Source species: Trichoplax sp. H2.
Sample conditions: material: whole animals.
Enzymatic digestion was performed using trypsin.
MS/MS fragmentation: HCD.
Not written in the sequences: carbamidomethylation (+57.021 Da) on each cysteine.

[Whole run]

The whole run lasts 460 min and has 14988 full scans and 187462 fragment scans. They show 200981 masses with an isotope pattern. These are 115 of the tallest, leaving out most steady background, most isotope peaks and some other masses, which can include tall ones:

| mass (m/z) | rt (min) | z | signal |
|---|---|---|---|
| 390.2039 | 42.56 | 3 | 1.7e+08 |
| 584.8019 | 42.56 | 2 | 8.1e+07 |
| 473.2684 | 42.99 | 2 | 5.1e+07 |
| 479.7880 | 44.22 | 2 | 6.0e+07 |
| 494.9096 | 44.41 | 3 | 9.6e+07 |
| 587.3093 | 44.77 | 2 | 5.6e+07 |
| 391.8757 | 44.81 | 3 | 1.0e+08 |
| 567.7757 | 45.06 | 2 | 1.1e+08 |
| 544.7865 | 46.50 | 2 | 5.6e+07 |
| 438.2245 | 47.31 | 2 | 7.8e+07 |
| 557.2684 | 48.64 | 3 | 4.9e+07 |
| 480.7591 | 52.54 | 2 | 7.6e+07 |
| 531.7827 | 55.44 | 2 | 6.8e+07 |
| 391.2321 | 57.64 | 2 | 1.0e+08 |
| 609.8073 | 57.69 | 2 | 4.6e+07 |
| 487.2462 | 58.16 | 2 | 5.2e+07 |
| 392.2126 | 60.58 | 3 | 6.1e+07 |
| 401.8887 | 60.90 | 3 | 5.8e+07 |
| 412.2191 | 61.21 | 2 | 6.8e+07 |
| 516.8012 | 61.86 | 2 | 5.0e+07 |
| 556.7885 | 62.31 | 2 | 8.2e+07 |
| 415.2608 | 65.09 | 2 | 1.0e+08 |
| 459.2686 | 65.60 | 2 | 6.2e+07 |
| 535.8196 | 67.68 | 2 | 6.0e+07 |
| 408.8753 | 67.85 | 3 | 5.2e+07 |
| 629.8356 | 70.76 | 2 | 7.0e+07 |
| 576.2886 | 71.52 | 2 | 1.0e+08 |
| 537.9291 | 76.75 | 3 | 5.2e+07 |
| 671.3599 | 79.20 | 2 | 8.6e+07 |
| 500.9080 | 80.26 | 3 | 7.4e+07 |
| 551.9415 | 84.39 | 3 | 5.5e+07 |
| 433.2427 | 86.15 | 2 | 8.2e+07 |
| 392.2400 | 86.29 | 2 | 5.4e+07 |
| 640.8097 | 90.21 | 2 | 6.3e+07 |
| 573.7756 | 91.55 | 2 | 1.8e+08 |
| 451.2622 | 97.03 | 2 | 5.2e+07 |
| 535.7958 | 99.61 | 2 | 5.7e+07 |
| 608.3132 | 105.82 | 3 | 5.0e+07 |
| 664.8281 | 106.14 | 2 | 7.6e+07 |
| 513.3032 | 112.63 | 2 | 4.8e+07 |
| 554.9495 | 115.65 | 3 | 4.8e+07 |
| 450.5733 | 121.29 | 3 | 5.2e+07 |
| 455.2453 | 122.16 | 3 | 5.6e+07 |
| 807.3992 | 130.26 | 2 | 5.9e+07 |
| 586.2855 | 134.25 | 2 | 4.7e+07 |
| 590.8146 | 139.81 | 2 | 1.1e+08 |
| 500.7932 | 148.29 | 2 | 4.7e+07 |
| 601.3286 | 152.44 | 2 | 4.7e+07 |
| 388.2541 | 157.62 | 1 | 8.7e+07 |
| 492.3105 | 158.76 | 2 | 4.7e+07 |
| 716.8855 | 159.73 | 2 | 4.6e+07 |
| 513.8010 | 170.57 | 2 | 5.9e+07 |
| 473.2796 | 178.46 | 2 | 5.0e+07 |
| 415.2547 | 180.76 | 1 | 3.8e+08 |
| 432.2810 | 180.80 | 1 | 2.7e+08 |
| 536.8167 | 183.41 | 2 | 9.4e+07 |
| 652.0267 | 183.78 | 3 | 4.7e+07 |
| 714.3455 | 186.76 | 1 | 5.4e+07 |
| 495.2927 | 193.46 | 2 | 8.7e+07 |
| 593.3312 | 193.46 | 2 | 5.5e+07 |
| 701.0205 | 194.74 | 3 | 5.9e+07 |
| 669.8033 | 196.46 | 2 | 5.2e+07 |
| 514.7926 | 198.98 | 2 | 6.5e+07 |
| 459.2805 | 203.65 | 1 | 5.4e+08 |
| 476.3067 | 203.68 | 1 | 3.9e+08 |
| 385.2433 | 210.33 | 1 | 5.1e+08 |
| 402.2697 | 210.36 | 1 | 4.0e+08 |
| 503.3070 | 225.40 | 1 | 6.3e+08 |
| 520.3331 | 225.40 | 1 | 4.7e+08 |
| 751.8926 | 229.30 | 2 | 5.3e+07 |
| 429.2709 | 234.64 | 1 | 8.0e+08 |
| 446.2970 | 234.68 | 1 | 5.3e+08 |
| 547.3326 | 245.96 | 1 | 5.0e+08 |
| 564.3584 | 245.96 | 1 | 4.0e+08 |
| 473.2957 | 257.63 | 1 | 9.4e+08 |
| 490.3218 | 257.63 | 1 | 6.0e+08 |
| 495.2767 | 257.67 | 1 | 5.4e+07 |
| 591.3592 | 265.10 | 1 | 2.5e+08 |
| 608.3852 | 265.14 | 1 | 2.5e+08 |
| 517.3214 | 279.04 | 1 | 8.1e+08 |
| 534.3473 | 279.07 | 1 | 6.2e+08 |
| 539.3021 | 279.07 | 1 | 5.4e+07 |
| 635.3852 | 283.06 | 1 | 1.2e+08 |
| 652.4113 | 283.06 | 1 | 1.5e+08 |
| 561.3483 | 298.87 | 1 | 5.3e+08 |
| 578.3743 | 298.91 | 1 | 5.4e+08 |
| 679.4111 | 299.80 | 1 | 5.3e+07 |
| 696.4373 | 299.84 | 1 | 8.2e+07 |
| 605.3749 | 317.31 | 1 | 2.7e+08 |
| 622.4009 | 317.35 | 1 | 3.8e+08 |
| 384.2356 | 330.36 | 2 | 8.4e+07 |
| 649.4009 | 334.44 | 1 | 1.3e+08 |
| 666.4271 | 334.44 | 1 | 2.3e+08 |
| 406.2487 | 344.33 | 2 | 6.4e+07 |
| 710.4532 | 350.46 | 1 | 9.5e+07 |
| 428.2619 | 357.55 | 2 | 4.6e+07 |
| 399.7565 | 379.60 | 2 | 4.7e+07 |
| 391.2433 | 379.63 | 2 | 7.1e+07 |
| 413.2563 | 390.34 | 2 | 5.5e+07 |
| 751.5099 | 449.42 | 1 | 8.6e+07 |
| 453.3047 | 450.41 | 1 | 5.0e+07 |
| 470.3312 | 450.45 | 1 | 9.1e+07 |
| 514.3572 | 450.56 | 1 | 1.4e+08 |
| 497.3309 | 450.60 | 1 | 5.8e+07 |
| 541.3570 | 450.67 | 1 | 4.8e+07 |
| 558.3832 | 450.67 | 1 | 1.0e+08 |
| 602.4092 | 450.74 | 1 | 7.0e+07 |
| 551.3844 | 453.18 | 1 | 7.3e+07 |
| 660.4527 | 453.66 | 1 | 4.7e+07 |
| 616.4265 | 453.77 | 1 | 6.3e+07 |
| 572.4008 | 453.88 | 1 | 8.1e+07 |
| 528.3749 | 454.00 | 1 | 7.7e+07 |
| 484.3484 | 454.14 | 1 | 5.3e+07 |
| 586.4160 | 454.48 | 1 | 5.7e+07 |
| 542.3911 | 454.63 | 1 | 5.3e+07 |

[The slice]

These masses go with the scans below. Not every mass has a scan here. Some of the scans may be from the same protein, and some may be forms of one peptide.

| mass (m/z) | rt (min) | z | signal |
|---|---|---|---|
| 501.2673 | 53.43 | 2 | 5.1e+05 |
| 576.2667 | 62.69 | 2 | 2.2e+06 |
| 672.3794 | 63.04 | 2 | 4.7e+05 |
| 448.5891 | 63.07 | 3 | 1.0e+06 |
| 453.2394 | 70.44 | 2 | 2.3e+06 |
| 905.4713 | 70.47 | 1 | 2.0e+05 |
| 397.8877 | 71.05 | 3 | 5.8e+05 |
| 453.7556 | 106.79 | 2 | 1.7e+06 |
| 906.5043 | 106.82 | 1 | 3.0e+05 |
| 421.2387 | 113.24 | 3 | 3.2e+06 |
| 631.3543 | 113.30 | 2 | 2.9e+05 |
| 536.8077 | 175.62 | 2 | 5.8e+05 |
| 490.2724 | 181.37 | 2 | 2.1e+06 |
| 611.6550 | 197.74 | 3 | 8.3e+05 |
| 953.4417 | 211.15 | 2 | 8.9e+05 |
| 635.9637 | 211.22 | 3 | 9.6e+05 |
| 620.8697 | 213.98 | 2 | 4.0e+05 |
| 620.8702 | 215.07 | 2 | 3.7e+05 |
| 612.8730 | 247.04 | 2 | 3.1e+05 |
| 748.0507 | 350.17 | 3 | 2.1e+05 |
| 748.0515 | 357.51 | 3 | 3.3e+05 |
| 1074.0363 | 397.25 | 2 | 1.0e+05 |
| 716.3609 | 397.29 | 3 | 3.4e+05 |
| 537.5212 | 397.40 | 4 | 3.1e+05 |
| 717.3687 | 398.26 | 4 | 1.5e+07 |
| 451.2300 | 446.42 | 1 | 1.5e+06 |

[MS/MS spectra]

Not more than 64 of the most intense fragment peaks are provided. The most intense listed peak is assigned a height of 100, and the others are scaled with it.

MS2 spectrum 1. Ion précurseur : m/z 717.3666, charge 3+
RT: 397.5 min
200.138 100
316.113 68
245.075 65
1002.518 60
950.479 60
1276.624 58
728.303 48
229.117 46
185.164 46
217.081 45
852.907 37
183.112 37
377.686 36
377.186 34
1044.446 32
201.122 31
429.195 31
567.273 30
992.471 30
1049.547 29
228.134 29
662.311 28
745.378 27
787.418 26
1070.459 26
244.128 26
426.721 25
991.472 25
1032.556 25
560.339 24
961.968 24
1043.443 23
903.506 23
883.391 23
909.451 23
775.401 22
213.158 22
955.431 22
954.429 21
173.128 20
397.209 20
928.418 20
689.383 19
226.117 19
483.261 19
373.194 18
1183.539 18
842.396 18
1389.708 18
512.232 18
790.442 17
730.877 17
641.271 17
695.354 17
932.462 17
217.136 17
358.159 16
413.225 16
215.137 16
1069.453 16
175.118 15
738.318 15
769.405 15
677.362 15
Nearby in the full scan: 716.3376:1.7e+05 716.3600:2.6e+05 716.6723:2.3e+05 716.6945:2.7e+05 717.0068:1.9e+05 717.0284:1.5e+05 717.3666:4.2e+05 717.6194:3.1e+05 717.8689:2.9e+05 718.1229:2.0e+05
Fragment assignments: 377.686 (b6 2+ M+1), 377.186 (b6 2+), 567.273 (y4), 1070.459 (y9 M+1), 244.128 (b2), 426.721 (b7 2+), 883.391 (y7), 955.431 (y8 M+1), 954.429 (y8), 226.117 (b2-H2O), 483.261 (b8 2+), 1069.453 (y9)
Peptide call: KDPFHQVLLDAGCVYQEK as its M+3 isotope
Match confidence: favoured, 80%
Next best: n/a

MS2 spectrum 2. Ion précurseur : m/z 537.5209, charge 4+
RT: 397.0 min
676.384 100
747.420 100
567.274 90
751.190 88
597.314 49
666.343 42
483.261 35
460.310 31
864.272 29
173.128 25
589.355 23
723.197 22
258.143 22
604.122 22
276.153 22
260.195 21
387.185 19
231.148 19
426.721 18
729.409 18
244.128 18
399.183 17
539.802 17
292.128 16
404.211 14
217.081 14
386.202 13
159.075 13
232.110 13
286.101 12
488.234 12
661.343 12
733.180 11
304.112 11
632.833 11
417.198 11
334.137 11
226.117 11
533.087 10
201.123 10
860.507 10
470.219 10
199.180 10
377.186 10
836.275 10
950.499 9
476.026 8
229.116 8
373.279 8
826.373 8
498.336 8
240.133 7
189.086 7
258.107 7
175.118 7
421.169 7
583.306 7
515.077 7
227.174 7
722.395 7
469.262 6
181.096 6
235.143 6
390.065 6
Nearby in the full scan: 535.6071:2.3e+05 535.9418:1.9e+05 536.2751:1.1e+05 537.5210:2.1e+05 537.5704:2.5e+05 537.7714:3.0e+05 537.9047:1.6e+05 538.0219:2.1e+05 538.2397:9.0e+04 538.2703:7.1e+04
Fragment assignments: 567.274 (y4), 597.314 (b10 2+), 666.343 (y5), 483.261 (b8 2+), 258.143 (y2-H2O), 276.153 (y2), 387.185 (y3-NH3), 426.721 (b7 2+), 244.128 (b2), 539.802 (b9 2+), 404.211 (y3), 386.202 (y3-H2O), 661.343 (b12 2+), 632.833 (b11 2+), 226.117 (b2-H2O), 377.186 (b6 2+), 826.373 (y6), 421.169 (YQE internal), 722.395 (PFHQVL internal)
Peptide call: KDPFHQVLLDAGCVYQEK
Match confidence: secure, 99%
Next best: n/a

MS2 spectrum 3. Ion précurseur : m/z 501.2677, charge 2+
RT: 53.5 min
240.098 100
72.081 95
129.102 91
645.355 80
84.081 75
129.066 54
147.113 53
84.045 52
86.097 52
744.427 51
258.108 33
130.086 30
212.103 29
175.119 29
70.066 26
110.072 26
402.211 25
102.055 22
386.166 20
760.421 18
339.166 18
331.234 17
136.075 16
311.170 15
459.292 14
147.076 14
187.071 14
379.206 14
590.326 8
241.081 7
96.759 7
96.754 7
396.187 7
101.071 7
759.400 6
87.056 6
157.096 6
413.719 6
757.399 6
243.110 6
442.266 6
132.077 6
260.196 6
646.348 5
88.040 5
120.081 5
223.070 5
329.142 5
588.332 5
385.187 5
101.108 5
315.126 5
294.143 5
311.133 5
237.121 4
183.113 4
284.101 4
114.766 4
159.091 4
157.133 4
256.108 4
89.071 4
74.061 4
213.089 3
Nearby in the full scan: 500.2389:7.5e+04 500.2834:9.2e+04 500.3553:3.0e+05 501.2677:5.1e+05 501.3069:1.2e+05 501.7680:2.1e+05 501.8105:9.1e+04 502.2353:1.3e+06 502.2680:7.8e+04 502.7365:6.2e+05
Fragment assignments: 240.098 (b2-H2O), 72.081 (Imm-V), 129.102 (y1-H2O), 645.355 (y6), 84.081 (Imm-K-NH3), 147.113 (y1), 84.045 (Imm-E-H2O), 86.097 (Imm-L/I), 744.427 (y7), 258.108 (b2), 130.086 (y1-NH3), 102.055 (a1), 386.166 (GEQA internal), 339.166 (b3-H2O), 331.234 (y3), 459.292 (y4), 187.071 (GE internal), 241.081 (b2-NH3), 396.187 (b4-H2O), 101.071 (Imm-Q), 157.096 (VG internal), 442.266 (y4-NH3), 260.196 (y2), 329.142 (EQA internal), 588.332 (y5), 101.108 (Imm-K), 311.133 (EQA-H2O internal)
Peptide call: EQVGEQAIK
Match confidence: secure, 99%
Next best: n/a

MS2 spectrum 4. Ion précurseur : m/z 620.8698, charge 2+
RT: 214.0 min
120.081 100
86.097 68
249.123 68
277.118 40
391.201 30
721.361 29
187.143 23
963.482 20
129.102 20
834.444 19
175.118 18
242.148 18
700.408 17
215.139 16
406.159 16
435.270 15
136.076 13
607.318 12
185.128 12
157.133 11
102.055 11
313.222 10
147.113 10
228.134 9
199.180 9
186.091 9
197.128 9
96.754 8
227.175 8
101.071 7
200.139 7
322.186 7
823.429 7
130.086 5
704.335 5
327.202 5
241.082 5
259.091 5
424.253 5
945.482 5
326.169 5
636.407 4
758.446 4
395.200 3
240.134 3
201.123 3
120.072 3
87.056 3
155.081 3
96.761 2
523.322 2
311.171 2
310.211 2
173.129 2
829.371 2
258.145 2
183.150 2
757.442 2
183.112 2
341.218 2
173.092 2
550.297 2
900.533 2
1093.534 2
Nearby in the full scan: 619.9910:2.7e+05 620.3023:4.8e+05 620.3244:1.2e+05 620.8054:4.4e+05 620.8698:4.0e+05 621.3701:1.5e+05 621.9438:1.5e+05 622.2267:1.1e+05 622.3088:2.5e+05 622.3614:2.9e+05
Fragment assignments: 86.097 (Imm-L/I), 277.118 (y2-NH3), 391.201 (y3), 129.102 (y1-H2O), 242.148 (b3), 700.408 (y6), 185.128 (b2), 157.133 (a2), 313.222 (a4), 147.113 (y1), 228.134 (AGV internal), 130.086 (y1-NH3), 327.202 (y3-CH4SO), 424.253 (b5-H2O), 636.407 (y6-CH4SO), 240.134 (GVT-H2O internal), 523.322 (b6-H2O), 310.211 (VPL internal), 258.145 (GVT internal), 341.218 (b4), 900.533 (y8)
Peptide call: LAGVTVPLVPM[Oxidation]K
Match confidence: secure, 99%
Next best: n/a
Likely also present: FEELNGDLFR (2+, m/z 620.30): 175.118 (y1), 322.186 (y2), 406.159 (b3), 435.270 (y3), 550.297 (y4), 607.318 (y5), 721.361 (y6), 834.444 (y7), 963.482 (y8)

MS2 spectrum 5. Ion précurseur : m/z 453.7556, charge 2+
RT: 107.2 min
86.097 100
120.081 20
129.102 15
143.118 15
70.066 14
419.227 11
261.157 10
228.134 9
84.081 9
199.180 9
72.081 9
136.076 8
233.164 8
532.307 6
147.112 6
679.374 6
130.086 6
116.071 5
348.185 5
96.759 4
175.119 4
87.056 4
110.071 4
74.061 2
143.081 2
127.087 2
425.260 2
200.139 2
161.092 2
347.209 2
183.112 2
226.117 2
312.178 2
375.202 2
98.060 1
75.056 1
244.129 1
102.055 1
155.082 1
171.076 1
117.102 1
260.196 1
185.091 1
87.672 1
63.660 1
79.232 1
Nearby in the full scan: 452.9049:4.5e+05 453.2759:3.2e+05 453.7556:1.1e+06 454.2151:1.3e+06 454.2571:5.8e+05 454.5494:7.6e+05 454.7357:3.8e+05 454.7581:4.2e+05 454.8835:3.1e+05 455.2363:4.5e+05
Fragment assignments: 86.097 (Imm-L/I), 120.081 (Imm-F), 129.102 (y1-H2O), 419.227 (y4), 261.157 (y2), 228.134 (b3), 84.081 (Imm-K-NH3), 532.307 (y5), 147.112 (y1), 679.374 (y6), 130.086 (y1-NH3), 348.185 (y3), 87.056 (a2), 200.139 (a3), 347.209 (a4), 375.202 (b4), 244.129 (y2-NH3)
Peptide call: GGLFIASNK
Match confidence: secure, 99%
Next best: n/a

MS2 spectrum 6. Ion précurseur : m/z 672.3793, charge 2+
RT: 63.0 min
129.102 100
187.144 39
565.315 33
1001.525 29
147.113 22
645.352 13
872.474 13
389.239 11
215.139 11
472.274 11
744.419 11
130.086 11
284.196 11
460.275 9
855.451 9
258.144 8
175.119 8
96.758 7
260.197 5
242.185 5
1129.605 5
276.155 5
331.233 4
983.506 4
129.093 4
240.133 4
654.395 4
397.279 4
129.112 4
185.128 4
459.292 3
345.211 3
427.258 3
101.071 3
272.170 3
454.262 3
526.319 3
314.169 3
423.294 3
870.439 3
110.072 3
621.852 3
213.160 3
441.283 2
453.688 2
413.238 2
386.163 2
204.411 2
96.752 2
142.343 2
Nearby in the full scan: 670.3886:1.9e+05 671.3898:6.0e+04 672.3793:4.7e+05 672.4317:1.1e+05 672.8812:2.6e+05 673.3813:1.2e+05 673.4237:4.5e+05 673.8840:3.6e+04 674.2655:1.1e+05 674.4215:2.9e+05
Compared with scan 3, the neutral mass is about 342.22 Da heavier. Shared peaks include that scan's y1, y2, y3, y4, y6 and y7.
Fragment assignments: 129.102 (y1-H2O), 187.144 (a2), 565.315 (y10 2+), 1001.525 (y9), 147.113 (y1), 645.352 (y6), 872.474 (y8), 215.139 (b2), 472.274 (b4), 744.419 (y7), 130.086 (y1-NH3), 855.451 (y8-NH3), 258.144 (KE internal), 260.197 (y2), 242.185 (y2-H2O), 1129.605 (y10), 331.233 (y3), 983.506 (y9-H2O), 240.133 (KE-H2O internal), 185.128 (AI internal), 459.292 (y4), 101.071 (Imm-Q), 454.262 (b4-H2O), 621.852 (y11 2+), 441.283 (y4-H2O), 386.163 (GEQA internal)
Peptide call: TLKEQVGEQAIK
Match confidence: secure, 99%
Next best: n/a

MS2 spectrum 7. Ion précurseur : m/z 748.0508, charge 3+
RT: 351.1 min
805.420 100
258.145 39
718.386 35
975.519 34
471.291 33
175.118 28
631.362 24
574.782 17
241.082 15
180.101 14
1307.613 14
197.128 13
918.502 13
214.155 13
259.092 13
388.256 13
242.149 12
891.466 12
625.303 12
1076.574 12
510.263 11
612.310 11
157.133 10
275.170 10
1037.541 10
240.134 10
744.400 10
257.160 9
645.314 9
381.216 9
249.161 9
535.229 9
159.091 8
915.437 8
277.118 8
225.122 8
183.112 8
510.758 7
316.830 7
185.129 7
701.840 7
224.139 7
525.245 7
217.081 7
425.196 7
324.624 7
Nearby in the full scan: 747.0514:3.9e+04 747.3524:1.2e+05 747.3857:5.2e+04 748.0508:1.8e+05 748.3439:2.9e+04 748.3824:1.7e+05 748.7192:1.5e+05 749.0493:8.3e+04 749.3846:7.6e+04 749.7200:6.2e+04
Fragment assignments: 805.420 (y7), 258.145 (y2-NH3), 718.386 (y6), 975.519 (y9), 631.362 (y5), 574.782 (b10-H2O 2+), 241.082 (EE-H2O internal), 1307.613 (b12-NH3), 918.502 (y8), 214.155 (a2), 259.092 (EE internal), 388.256 (y3), 242.149 (b2), 891.466 (b8-NH3), 625.303 (b11-H2O 2+), 1076.574 (y10), 510.263 (b9-H2O 2+), 275.170 (y2), 257.160 (y2-H2O), 381.216 (b7-H2O 2+), 159.091 (Imm-W), 225.122 (b2-NH3), 510.758 (b9-NH3 2+), 224.139 (b2-H2O)
Peptide call: QLVSHTLEEETGISSGWIQK
Match confidence: secure, 99%
Next best: n/a

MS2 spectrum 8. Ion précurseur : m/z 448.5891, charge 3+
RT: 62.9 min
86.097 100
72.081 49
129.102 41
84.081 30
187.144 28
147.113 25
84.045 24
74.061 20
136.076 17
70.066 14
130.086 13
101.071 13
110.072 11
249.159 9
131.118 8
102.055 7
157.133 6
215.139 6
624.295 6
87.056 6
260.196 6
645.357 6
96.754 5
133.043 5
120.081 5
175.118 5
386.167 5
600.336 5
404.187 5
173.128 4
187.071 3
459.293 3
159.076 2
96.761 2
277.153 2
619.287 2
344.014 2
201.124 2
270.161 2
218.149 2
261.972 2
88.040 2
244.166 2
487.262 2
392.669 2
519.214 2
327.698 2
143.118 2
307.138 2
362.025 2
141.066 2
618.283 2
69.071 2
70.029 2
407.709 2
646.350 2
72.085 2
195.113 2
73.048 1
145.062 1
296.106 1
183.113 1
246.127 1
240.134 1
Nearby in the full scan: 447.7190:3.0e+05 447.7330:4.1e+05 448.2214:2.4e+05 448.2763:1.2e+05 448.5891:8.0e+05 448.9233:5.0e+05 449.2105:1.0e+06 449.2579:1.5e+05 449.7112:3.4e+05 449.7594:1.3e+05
Same neutral mass as scan 6, at another charge and at about the same time. Recurring here: scan 6's b2, y1, y2, y4 and y6.
Fragment assignments: 86.097 (Imm-L/I), 72.081 (Imm-V), 129.102 (y1-H2O), 84.081 (Imm-K-NH3), 187.144 (a2), 147.113 (y1), 84.045 (Imm-E-H2O), 74.061 (y1 2+), 130.086 (y1-NH3), 101.071 (Imm-Q), 102.055 (Imm-E), 215.139 (b2), 260.196 (y2), 645.357 (y6), 386.167 (GEQA internal), 600.336 (b5), 187.071 (GE internal), 459.293 (y4), 159.076 (GE-CO internal)
Peptide call: TLKEQVGEQAIK
Match confidence: secure, 99%
Next best: n/a

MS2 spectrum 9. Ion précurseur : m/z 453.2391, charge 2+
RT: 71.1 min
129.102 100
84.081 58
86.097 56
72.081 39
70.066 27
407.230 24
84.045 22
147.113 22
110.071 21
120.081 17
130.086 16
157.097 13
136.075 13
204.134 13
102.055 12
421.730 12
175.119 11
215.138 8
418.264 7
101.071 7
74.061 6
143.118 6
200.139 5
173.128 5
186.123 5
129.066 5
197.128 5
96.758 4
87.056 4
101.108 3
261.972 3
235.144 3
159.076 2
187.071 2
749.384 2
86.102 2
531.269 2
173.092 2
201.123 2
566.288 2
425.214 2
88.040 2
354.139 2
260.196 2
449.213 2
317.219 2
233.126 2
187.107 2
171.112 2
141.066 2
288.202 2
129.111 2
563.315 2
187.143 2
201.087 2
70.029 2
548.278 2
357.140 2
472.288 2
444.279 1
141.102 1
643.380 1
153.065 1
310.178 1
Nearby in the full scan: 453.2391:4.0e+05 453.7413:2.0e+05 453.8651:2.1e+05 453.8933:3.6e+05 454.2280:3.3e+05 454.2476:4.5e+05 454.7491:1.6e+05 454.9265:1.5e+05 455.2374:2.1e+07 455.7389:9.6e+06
Fragment assignments: 129.102 (a2), 84.081 (Imm-K-NH3), 72.081 (Imm-V), 70.066 (Imm-P), 407.230 (y3), 84.045 (Imm-E-H2O), 147.113 (y1), 130.086 (y1-NH3), 157.097 (b2), 136.075 (Imm-Y), 102.055 (Imm-E), 186.123 (a3), 197.128 (VP internal), 101.108 (Imm-K), 159.076 (GE-CO internal), 187.071 (GE internal), 749.384 (y7), 563.315 (y5), 310.178 (y2)
Peptide call: GVGEGVPYK
Match confidence: probable, 95%
Next best: n/a

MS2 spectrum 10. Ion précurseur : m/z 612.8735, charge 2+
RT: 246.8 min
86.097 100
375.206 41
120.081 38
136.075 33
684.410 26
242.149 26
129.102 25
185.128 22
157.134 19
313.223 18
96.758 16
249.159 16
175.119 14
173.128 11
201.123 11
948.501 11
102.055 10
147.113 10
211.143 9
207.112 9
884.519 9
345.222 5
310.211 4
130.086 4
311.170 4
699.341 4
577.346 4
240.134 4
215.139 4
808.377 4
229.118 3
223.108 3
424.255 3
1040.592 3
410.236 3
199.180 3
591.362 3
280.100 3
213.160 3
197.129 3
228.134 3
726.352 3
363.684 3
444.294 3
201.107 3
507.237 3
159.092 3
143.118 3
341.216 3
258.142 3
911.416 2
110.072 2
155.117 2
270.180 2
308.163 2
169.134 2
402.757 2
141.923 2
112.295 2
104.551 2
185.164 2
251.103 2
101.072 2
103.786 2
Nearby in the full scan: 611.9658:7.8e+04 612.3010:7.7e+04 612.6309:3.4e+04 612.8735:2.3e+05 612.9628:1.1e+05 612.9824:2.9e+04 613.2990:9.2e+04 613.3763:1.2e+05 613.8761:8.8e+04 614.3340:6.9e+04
Relative to scan 4, this peptide measures about 15.99 Da lighter. Shared peaks include scan 4's b2, b3, b4 and y1. Shifted by that mass: scan 4's y3 to 375.206, y6 to 684.410.
Fragment assignments: 86.097 (Imm-L/I), 375.206 (y3), 684.410 (y6), 242.149 (b3), 129.102 (y1-H2O), 185.128 (b2), 157.134 (a2), 313.223 (a4), 173.128 (VT-CO internal), 201.123 (VT internal), 147.113 (y1), 211.143 (PL internal), 884.519 (y8), 310.211 (VPL internal), 130.086 (y1-NH3), 240.134 (GVT-H2O internal), 424.255 (b5-H2O), 213.160 (LV internal), 197.129 (VP internal), 228.134 (AGV internal), 341.216 (b4), 258.142 (GVT internal), 169.134 (VP-CO internal), 185.164 (LV-CO internal)
Peptide call: LAGVTVPLVPMK
Match confidence: secure, 99%
Next best: n/a

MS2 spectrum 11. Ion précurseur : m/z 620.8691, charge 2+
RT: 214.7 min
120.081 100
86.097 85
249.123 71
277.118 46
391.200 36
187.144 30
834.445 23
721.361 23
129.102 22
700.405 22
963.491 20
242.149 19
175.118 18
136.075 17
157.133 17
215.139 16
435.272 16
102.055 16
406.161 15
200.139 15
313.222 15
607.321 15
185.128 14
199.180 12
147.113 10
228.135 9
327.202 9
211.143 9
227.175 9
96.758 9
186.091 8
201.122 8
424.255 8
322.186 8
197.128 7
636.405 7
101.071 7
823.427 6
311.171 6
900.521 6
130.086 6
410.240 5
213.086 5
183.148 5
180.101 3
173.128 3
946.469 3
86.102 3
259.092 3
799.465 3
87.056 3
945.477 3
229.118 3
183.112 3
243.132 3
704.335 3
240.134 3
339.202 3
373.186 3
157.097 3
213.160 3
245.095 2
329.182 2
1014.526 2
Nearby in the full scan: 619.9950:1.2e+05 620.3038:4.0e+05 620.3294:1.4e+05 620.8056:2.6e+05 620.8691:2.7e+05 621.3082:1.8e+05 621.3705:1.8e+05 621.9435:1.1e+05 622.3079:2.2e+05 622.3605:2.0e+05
The same precursor as scan 4. Recurring here: scan 4's b2, b3, y1, y3, y6 and y8.
Fragment assignments: 86.097 (Imm-L/I), 277.118 (y2-NH3), 391.200 (y3), 129.102 (y1-H2O), 700.405 (y6), 242.149 (b3), 157.133 (a2), 185.128 (b2), 147.113 (y1), 228.135 (AGV internal), 327.202 (y3-CH4SO), 424.255 (b5-H2O), 636.405 (y6-CH4SO), 900.521 (y8), 130.086 (y1-NH3), 799.465 (y7), 329.182 (AGVT internal)
Peptide call: LAGVTVPLVPM[Oxidation]K
Match confidence: secure, 99%
Next best: n/a
Likely also present: FEELNGDLFR (2+, m/z 620.30): 175.118 (y1), 322.186 (y2), 406.161 (b3), 435.272 (y3), 607.321 (y5), 721.361 (y6), 834.445 (y7), 963.491 (y8)

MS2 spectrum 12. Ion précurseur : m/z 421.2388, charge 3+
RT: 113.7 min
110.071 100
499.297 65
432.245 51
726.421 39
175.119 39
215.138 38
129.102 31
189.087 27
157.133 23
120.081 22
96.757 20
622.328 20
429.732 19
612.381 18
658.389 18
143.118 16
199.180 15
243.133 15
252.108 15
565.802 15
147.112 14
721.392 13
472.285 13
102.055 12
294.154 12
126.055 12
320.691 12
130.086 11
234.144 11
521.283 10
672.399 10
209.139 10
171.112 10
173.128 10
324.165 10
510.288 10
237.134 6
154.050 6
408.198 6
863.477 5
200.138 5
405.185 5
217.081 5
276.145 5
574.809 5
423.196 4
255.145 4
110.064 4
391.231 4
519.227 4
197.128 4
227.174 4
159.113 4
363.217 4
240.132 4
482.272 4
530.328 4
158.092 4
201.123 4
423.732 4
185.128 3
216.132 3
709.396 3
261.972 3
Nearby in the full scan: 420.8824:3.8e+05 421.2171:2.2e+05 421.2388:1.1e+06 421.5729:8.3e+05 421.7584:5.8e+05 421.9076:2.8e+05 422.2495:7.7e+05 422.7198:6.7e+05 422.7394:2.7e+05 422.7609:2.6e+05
Fragment assignments: 110.071 (Imm-H), 499.297 (y4), 432.245 (y7 2+), 726.421 (y6), 175.119 (y1), 215.138 (a2), 612.381 (y5), 243.133 (b2), 252.108 (HN internal), 565.802 (y10-H2O 2+), 102.055 (Imm-E), 294.154 (GVH internal), 209.139 (VH-CO internal), 510.288 (y9 2+), 237.134 (VH internal), 408.198 (GVHN internal), 863.477 (y7), 574.809 (y10 2+), 423.196 (EGVH internal), 482.272 (y4-NH3), 158.092 (y1-NH3), 423.732 (y7-NH3 2+), 709.396 (y6-NH3)
Peptide call: IEGVHNLPNIR
Match confidence: secure, 99%
Next best: n/a

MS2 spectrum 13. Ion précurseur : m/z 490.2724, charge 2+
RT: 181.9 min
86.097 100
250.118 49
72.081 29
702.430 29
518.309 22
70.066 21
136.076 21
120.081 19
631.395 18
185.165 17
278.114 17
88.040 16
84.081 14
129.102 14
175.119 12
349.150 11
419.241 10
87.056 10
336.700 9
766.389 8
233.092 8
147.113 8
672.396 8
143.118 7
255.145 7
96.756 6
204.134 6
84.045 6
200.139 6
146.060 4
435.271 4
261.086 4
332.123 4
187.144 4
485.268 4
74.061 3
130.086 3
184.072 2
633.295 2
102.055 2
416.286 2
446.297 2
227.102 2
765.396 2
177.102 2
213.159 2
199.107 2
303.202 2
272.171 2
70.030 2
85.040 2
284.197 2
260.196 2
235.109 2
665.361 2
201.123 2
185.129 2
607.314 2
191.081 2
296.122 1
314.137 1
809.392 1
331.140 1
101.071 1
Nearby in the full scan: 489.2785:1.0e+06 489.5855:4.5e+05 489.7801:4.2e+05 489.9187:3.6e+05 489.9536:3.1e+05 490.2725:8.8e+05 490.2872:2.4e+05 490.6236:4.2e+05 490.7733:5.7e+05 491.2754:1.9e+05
Fragment assignments: 86.097 (Imm-L/I), 250.118 (a2), 72.081 (Imm-V), 702.430 (y6), 518.309 (y4), 70.066 (Imm-P), 136.076 (Imm-Y), 120.081 (Imm-F), 631.395 (y5), 185.165 (LV-CO internal), 278.114 (b2), 175.119 (y1), 349.150 (b3), 419.241 (y3), 87.056 (a1), 255.145 (y2-NH3), 261.086 (b2-NH3), 332.123 (b3-NH3), 213.159 (LV internal), 272.171 (y2), 284.197 (ALV internal), 235.109 (YA internal), 185.129 (AL internal), 331.140 (b3-H2O)
Peptide call: NYALVFPR
Match confidence: secure, 99%
Next best: n/a

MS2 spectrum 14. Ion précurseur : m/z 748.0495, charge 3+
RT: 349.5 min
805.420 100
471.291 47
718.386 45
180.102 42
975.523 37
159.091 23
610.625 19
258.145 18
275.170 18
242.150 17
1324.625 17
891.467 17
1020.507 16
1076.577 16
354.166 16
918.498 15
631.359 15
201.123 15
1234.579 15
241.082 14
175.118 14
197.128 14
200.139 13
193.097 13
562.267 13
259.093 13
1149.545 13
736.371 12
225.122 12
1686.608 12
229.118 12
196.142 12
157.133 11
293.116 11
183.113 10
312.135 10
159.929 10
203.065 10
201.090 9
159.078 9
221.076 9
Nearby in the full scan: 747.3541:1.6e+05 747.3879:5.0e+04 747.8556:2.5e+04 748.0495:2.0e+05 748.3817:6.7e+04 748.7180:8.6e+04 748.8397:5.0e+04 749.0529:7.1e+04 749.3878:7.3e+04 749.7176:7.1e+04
Same precursor as scan 7, but 2 min earlier. The peaks in common include that scan's b2, y2, y5, y6, y7, y8, y9 and y10.
Fragment assignments: 805.420 (y7), 718.386 (y6), 975.523 (y9), 159.091 (Imm-W), 258.145 (y2-NH3), 275.170 (y2), 242.150 (b2), 1324.625 (b12), 891.467 (b8-NH3), 1020.507 (b9-NH3), 1076.577 (y10), 918.498 (y8), 631.359 (y5), 201.123 (IS internal), 241.082 (EE-H2O internal), 259.093 (EE internal), 1149.545 (b10-NH3), 225.122 (b2-NH3), 183.113 (IS-H2O internal)
Peptide call: QLVSHTLEEETGISSGWIQK
Match confidence: probable, 90%
Next best: n/a

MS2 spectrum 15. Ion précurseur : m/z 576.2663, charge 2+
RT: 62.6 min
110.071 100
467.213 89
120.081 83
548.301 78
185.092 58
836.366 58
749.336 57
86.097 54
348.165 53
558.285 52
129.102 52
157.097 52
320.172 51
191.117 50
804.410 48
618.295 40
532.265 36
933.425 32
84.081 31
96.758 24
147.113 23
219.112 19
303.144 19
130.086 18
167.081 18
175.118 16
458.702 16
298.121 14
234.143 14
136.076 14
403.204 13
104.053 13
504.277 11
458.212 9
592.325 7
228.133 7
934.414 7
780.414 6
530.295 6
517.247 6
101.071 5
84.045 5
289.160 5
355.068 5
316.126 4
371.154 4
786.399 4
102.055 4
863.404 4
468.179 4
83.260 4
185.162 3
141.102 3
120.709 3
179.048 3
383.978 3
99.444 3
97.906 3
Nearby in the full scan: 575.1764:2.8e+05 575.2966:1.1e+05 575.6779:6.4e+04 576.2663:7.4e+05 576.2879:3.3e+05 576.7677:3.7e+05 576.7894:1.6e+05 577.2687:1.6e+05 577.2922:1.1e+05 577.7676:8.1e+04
Fragment assignments: 467.213 (y8 2+), 120.081 (Imm-F), 836.366 (y7), 749.336 (b7), 191.117 (a2), 618.295 (y5), 933.425 (y8), 219.112 (b2), 175.118 (y1), 458.702 (y8-NH3 2+), 104.053 (Imm-M), 458.212 (y8-H2O 2+), 517.247 (y4), 289.160 (y2)
Peptide call: FAPSMTNNNR
Match confidence: secure, 99%
Next best: n/a

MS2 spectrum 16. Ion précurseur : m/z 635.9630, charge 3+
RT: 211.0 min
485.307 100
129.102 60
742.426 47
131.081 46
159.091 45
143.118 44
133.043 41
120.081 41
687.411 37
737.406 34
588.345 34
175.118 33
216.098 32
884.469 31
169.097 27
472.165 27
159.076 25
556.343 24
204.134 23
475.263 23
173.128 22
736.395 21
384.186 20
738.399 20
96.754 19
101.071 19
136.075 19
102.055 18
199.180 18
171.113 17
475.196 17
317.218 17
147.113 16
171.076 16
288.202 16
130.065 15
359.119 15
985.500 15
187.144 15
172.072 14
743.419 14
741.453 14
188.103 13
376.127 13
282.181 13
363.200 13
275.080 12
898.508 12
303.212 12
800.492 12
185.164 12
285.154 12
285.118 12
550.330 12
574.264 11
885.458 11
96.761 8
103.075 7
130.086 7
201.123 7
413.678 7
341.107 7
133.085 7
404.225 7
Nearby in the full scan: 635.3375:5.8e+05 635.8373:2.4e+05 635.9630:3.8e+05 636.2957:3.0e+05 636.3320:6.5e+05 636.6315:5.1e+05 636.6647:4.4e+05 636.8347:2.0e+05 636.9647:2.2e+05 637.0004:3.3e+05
Fragment assignments: 485.307 (y5), 129.102 (y1-H2O), 742.426 (y7), 159.091 (Imm-W), 133.043 (Imm-C(cam)), 216.098 (b2), 556.343 (y6), 204.134 (y2), 475.196 (b4), 317.218 (y3), 147.113 (y1), 188.103 (a2), 376.127 (b3), 282.181 (PAL internal), 363.200 (y7-NH3 2+), 898.508 (y9), 574.264 (b5), 130.086 (y1-NH3)
Peptide call: TNCVVNCCGVWAPALGK
Match confidence: secure, 99%
Next best: n/a

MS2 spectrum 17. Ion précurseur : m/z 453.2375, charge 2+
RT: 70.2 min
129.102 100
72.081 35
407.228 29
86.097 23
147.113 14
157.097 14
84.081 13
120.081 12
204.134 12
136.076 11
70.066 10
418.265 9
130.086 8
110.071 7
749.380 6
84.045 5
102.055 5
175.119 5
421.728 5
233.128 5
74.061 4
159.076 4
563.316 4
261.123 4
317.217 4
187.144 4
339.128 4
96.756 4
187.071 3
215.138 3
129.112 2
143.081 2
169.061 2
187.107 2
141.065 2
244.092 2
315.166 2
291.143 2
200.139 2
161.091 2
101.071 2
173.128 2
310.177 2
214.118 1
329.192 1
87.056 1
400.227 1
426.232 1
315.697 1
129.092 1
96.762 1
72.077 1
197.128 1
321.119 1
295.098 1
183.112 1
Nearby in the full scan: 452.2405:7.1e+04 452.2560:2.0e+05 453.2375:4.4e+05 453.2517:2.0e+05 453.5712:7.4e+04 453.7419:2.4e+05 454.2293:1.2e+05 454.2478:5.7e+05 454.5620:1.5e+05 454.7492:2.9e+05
The same precursor as scan 9. Shared peaks include that scan's b2, y1, y2, y3, y5 and y7.
Fragment assignments: 129.102 (a2), 72.081 (Imm-V), 407.228 (y3), 147.113 (y1), 157.097 (b2), 84.081 (Imm-K-NH3), 136.076 (Imm-Y), 70.066 (Imm-P), 130.086 (y1-NH3), 749.380 (y7), 84.045 (Imm-E-H2O), 102.055 (Imm-E), 233.128 (PY-CO internal), 159.076 (GE-CO internal), 563.316 (y5), 261.123 (PY internal), 187.071 (GE internal), 169.061 (GE-H2O internal), 244.092 (GEG internal), 310.177 (y2), 214.118 (b3), 197.128 (VP internal)
Peptide call: GVGEGVPYK
Match confidence: probable, 90%
Next best: n/a

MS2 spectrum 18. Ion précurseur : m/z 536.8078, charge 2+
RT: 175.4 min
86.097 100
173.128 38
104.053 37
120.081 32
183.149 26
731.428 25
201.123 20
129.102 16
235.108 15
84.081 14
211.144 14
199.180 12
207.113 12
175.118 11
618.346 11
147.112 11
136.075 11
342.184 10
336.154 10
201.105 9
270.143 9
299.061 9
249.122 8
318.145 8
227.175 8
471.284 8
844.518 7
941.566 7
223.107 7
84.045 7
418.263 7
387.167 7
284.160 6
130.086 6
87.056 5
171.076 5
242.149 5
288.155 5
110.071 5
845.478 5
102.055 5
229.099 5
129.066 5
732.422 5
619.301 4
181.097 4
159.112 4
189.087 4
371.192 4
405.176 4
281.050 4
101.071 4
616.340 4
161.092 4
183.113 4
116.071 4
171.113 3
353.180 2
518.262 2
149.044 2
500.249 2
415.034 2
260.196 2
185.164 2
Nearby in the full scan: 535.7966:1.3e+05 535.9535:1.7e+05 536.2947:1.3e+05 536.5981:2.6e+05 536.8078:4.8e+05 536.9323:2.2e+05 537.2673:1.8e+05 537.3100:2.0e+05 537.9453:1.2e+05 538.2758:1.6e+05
Fragment assignments: 86.097 (Imm-L/I), 104.053 (Imm-M), 731.428 (y7), 129.102 (y1-H2O), 84.081 (Imm-K-NH3), 618.346 (y6), 147.112 (y1), 342.184 (b3), 201.105 (a2), 471.284 (y9 2+), 844.518 (y8), 941.566 (y9), 84.045 (Imm-E-H2O), 418.263 (y4), 130.086 (y1-NH3), 102.055 (Imm-E), 229.099 (b2), 260.196 (y2)
Peptide call: MPILAETGIK
Match confidence: secure, 99%
Next best: n/a

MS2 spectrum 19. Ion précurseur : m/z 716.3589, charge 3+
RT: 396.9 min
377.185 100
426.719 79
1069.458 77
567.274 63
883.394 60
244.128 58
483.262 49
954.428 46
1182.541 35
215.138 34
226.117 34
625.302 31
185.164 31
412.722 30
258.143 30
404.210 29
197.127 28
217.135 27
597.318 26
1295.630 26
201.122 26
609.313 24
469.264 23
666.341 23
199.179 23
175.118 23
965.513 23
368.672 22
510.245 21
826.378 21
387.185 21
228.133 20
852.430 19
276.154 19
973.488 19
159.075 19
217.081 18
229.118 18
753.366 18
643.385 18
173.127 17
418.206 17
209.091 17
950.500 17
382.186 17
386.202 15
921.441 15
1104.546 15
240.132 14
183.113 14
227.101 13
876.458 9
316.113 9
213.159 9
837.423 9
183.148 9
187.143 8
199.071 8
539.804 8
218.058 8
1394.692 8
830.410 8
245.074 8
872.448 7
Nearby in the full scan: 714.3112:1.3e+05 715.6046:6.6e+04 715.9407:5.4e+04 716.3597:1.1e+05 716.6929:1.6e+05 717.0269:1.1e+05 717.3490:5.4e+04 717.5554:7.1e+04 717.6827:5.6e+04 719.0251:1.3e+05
Same neutral mass as scan 2, in a different charge state and at about the same time. The peaks in common include scan 2's b8 2+, b9 2+, b10 2+, y2, y3, y4, y5 and y6.
Fragment assignments: 377.185 (b6 2+), 426.719 (b7 2+), 1069.458 (y9), 567.274 (y4), 883.394 (y7), 244.128 (b2), 483.262 (b8 2+), 954.428 (y8), 1182.541 (y10), 226.117 (b2-H2O), 625.302 (b5), 185.164 (VL-CO internal), 258.143 (y2-H2O), 404.210 (y3), 597.318 (b10 2+), 1295.630 (y11), 201.122 (LD-CO internal), 609.313 (PFHQV internal), 666.341 (y5), 965.513 (b8), 368.672 (b6-NH3 2+), 510.245 (PFHQ internal), 826.378 (y6), 387.185 (y3-NH3), 228.133 (QV internal), 852.430 (b7), 276.154 (y2), 229.118 (LD internal), 753.366 (b6), 418.206 (b7-NH3 2+), 382.186 (PFH internal), 386.202 (y3-H2O), 227.101 (b2-NH3), 213.159 (VL internal), 539.804 (b9 2+), 218.058 (GC internal), 1394.692 (y12), 830.410 (y14 2+)
Peptide call: KDPFHQVLLDAGCVYQEK
Match confidence: secure, 99%
Next best: n/a

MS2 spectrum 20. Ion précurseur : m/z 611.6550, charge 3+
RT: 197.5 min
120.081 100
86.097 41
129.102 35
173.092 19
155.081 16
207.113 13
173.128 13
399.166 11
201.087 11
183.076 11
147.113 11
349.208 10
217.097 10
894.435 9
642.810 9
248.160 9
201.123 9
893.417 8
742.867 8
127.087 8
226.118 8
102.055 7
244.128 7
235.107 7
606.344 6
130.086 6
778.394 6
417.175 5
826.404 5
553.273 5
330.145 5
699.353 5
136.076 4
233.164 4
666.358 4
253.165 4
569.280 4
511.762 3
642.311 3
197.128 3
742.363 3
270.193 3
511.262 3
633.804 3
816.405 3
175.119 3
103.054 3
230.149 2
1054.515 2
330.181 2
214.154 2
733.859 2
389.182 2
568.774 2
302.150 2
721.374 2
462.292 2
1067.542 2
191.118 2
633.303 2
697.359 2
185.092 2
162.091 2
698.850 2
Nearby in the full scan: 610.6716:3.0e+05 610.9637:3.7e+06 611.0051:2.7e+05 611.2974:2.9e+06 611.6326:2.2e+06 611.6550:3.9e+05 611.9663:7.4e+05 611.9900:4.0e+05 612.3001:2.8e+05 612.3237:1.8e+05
Fragment assignments: 86.097 (Imm-L/I), 127.087 (b2-NH3 2+), 102.055 (Imm-E), 826.404 (b7), 553.273 (y4), 136.076 (Imm-Y), 666.358 (y5), 253.165 (b2-NH3), 270.193 (b2), 175.119 (y1), 1054.515 (b9), 733.859 (y12 2+), 697.359 (b6)
Peptide call: LRPSDQEIDILNYTR
Match confidence: secure, 99%
Next best: n/a
Likely also present: EAFSLFDKDGDGSITTK (3+, m/z 610.96): 147.113 (y1), 201.087 (b2), 248.160 (y2), 349.208 (y3), 462.292 (y4), 606.344 (y6), 721.374 (y7), 778.394 (y8), 893.417 (y9)

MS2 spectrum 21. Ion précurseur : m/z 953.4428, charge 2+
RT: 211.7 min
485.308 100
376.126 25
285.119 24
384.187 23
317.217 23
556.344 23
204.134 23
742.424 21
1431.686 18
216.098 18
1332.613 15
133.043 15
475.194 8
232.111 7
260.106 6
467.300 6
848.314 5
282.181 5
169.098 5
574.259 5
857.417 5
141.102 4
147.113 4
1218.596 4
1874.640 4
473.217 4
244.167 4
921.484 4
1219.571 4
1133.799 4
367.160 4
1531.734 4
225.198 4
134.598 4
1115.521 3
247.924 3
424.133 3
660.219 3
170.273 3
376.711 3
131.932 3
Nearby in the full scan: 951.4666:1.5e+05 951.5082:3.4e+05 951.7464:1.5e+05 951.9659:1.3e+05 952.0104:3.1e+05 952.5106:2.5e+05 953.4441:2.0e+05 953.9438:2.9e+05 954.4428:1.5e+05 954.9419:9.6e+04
Same neutral mass as scan 16, in a different charge state. The peaks in common include that scan's b4, b5, y1, y2, y3, y5, y6 and y7.
Fragment assignments: 485.308 (y5), 376.126 (b3), 317.217 (y3), 556.344 (y6), 204.134 (y2), 742.424 (y7), 1431.686 (y13), 216.098 (b2), 1332.613 (y12), 133.043 (Imm-C(cam)), 475.194 (b4), 232.111 (CV-CO internal), 260.106 (CV internal), 282.181 (PAL internal), 169.098 (AP internal), 574.259 (b5), 141.102 (AP-CO internal), 147.113 (y1), 473.217 (NCVV internal)
Peptide call: TNCVVNCCGVWAPALGK
Match confidence: secure, 99%
Next best: n/a

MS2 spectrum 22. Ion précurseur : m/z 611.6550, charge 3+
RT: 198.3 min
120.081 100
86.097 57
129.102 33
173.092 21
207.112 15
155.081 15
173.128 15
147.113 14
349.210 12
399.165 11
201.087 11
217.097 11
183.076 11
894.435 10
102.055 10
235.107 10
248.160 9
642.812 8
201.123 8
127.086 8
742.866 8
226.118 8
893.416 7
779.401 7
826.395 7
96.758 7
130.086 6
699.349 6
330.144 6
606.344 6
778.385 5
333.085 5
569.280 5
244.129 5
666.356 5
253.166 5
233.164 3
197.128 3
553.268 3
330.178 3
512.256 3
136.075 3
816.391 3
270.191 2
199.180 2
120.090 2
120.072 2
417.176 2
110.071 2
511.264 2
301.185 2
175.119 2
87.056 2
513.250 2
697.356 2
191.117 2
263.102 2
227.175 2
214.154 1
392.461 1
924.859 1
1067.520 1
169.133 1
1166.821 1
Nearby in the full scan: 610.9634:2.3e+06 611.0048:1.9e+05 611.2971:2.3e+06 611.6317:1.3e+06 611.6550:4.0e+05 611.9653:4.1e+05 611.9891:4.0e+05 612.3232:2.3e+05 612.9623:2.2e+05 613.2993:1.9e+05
The same precursor as scan 20. Recurring here: scan 20's b2, b6, b7, y1, y4 and y5.
Fragment assignments: 86.097 (Imm-L/I), 102.055 (Imm-E), 127.086 (b2-NH3 2+), 779.401 (b13 2+), 826.395 (b7), 666.356 (y5), 253.166 (b2-NH3), 553.268 (y4), 136.075 (Imm-Y), 270.191 (b2), 175.119 (y1), 87.056 (Imm-N), 697.356 (b6)
Peptide call: LRPSDQEIDILNYTR
Match confidence: secure, 99%
Next best: n/a

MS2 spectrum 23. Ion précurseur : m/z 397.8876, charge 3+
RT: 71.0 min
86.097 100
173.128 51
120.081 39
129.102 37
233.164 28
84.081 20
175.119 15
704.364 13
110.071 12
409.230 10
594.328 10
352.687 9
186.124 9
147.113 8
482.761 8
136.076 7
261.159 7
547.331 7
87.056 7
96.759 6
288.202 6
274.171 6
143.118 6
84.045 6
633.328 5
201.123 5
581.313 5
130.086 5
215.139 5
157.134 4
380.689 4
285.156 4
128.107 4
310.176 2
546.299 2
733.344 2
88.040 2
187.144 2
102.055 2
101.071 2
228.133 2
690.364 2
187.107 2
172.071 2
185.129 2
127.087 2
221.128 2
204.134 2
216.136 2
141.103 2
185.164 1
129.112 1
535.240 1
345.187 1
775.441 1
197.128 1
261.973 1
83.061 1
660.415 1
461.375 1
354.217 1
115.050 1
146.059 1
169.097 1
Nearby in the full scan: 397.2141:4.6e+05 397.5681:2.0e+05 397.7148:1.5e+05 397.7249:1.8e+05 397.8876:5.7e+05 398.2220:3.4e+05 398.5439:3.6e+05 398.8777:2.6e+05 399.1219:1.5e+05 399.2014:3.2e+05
Against scan 5, the neutral mass is about 285.14 Da heavier. The peaks in common include that scan's b3. Moved by the same mass: that scan's y2 to 546.299 (y4 here), y3 to 633.328 (y5 here), y4 to 704.364 (y6 here).
Fragment assignments: 86.097 (Imm-L/I), 120.081 (Imm-F), 233.164 (LF-CO internal), 84.081 (Imm-K-NH3), 175.119 (y1), 704.364 (y6), 409.230 (y7 2+), 352.687 (y6 2+), 482.761 (y8 2+), 261.159 (LF internal), 87.056 (a2), 84.045 (Imm-E-H2O), 633.328 (y5), 157.134 (IA-CO internal), 546.299 (y4), 102.055 (Imm-E), 228.133 (b3), 185.129 (IA internal), 129.112 (Imm-R), 115.050 (b2)
Peptide call: GGLFIASNKER
Match confidence: secure, 99%
Next best: n/a

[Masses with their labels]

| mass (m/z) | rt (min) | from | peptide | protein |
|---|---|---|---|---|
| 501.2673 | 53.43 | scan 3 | EQVGEQAIK | Sarcosine dehydrogenase, mitochondrial (B3RPF1) |
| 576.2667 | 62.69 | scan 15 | FAPSMTNNNR | Sarcosine dehydrogenase, mitochondrial (B3RPF1) |
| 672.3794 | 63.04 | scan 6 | TLKEQVGEQAIK | Sarcosine dehydrogenase, mitochondrial (B3RPF1) |
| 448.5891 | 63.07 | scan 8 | TLKEQVGEQAIK | Sarcosine dehydrogenase, mitochondrial (B3RPF1) |
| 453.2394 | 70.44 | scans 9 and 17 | GVGEGVPYK | Sarcosine dehydrogenase, mitochondrial (B3RPF1) |
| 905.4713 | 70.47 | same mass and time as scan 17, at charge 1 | GVGEGVPYK | Sarcosine dehydrogenase, mitochondrial (B3RPF1) |
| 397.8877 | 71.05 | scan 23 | GGLFIASNKER | Sarcosine dehydrogenase, mitochondrial (B3RPF1) |
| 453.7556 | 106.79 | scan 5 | GGLFIASNK | Sarcosine dehydrogenase, mitochondrial (B3RPF1) |
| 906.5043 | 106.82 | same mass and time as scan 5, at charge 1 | GGLFIASNK | Sarcosine dehydrogenase, mitochondrial (B3RPF1) |
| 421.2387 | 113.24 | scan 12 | IEGVHNLPNIR | Sarcosine dehydrogenase, mitochondrial (B3RPF1) |
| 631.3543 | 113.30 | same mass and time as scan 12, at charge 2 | IEGVHNLPNIR | Sarcosine dehydrogenase, mitochondrial (B3RPF1) |
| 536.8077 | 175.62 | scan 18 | MPILAETGIK | Sarcosine dehydrogenase, mitochondrial (B3RPF1) |
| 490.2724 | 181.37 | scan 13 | NYALVFPR | Sarcosine dehydrogenase, mitochondrial (B3RPF1) |
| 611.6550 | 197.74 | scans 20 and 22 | LRPSDQEIDILNYTR | Sarcosine dehydrogenase, mitochondrial (B3RPF1) |
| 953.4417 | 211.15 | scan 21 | TNCVVNCCGVWAPALGK | Sarcosine dehydrogenase, mitochondrial (B3RPF1) |
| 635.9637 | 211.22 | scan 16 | TNCVVNCCGVWAPALGK | Sarcosine dehydrogenase, mitochondrial (B3RPF1) |
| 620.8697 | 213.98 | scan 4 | LAGVTVPLVPM[Oxidation]K | Sarcosine dehydrogenase, mitochondrial (B3RPF1) |
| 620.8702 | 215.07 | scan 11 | LAGVTVPLVPM[Oxidation]K | Sarcosine dehydrogenase, mitochondrial (B3RPF1) |
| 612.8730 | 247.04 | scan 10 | LAGVTVPLVPMK | Sarcosine dehydrogenase, mitochondrial (B3RPF1) |
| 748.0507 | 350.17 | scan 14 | QLVSHTLEEETGISSGWIQK | Sarcosine dehydrogenase, mitochondrial (B3RPF1) |
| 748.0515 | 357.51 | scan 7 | QLVSHTLEEETGISSGWIQK | Sarcosine dehydrogenase, mitochondrial (B3RPF1) |
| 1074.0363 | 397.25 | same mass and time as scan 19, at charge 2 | KDPFHQVLLDAGCVYQEK | Sarcosine dehydrogenase, mitochondrial (B3RPF1) |
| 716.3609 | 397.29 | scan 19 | KDPFHQVLLDAGCVYQEK | Sarcosine dehydrogenase, mitochondrial (B3RPF1) |
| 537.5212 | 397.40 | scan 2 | KDPFHQVLLDAGCVYQEK | Sarcosine dehydrogenase, mitochondrial (B3RPF1) |
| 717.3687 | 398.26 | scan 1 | KDPFHQVLLDAGCVYQEK as its M+3 isotope (uncertain) | Sarcosine dehydrogenase, mitochondrial (B3RPF1), if the peptide is right |
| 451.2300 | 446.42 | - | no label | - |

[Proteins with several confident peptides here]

- Scans 2, 3, 4, 5, 6, 7, 8, 9, 10, 11, 12, 13, 14, 15, 16, 17, 18, 19, 20, 21, 22 and 23: 14 peptides of Sarcosine dehydrogenase, mitochondrial (TRIADDRAFT_53512, B3RPF1, Trichoplax adhaerens). These scans cover residues 106-126, 180-225, 328-356, 365-375, 431-440, 508-517, 530-537 and 548-565 of its 983 residues. Scan 1 may belong here too.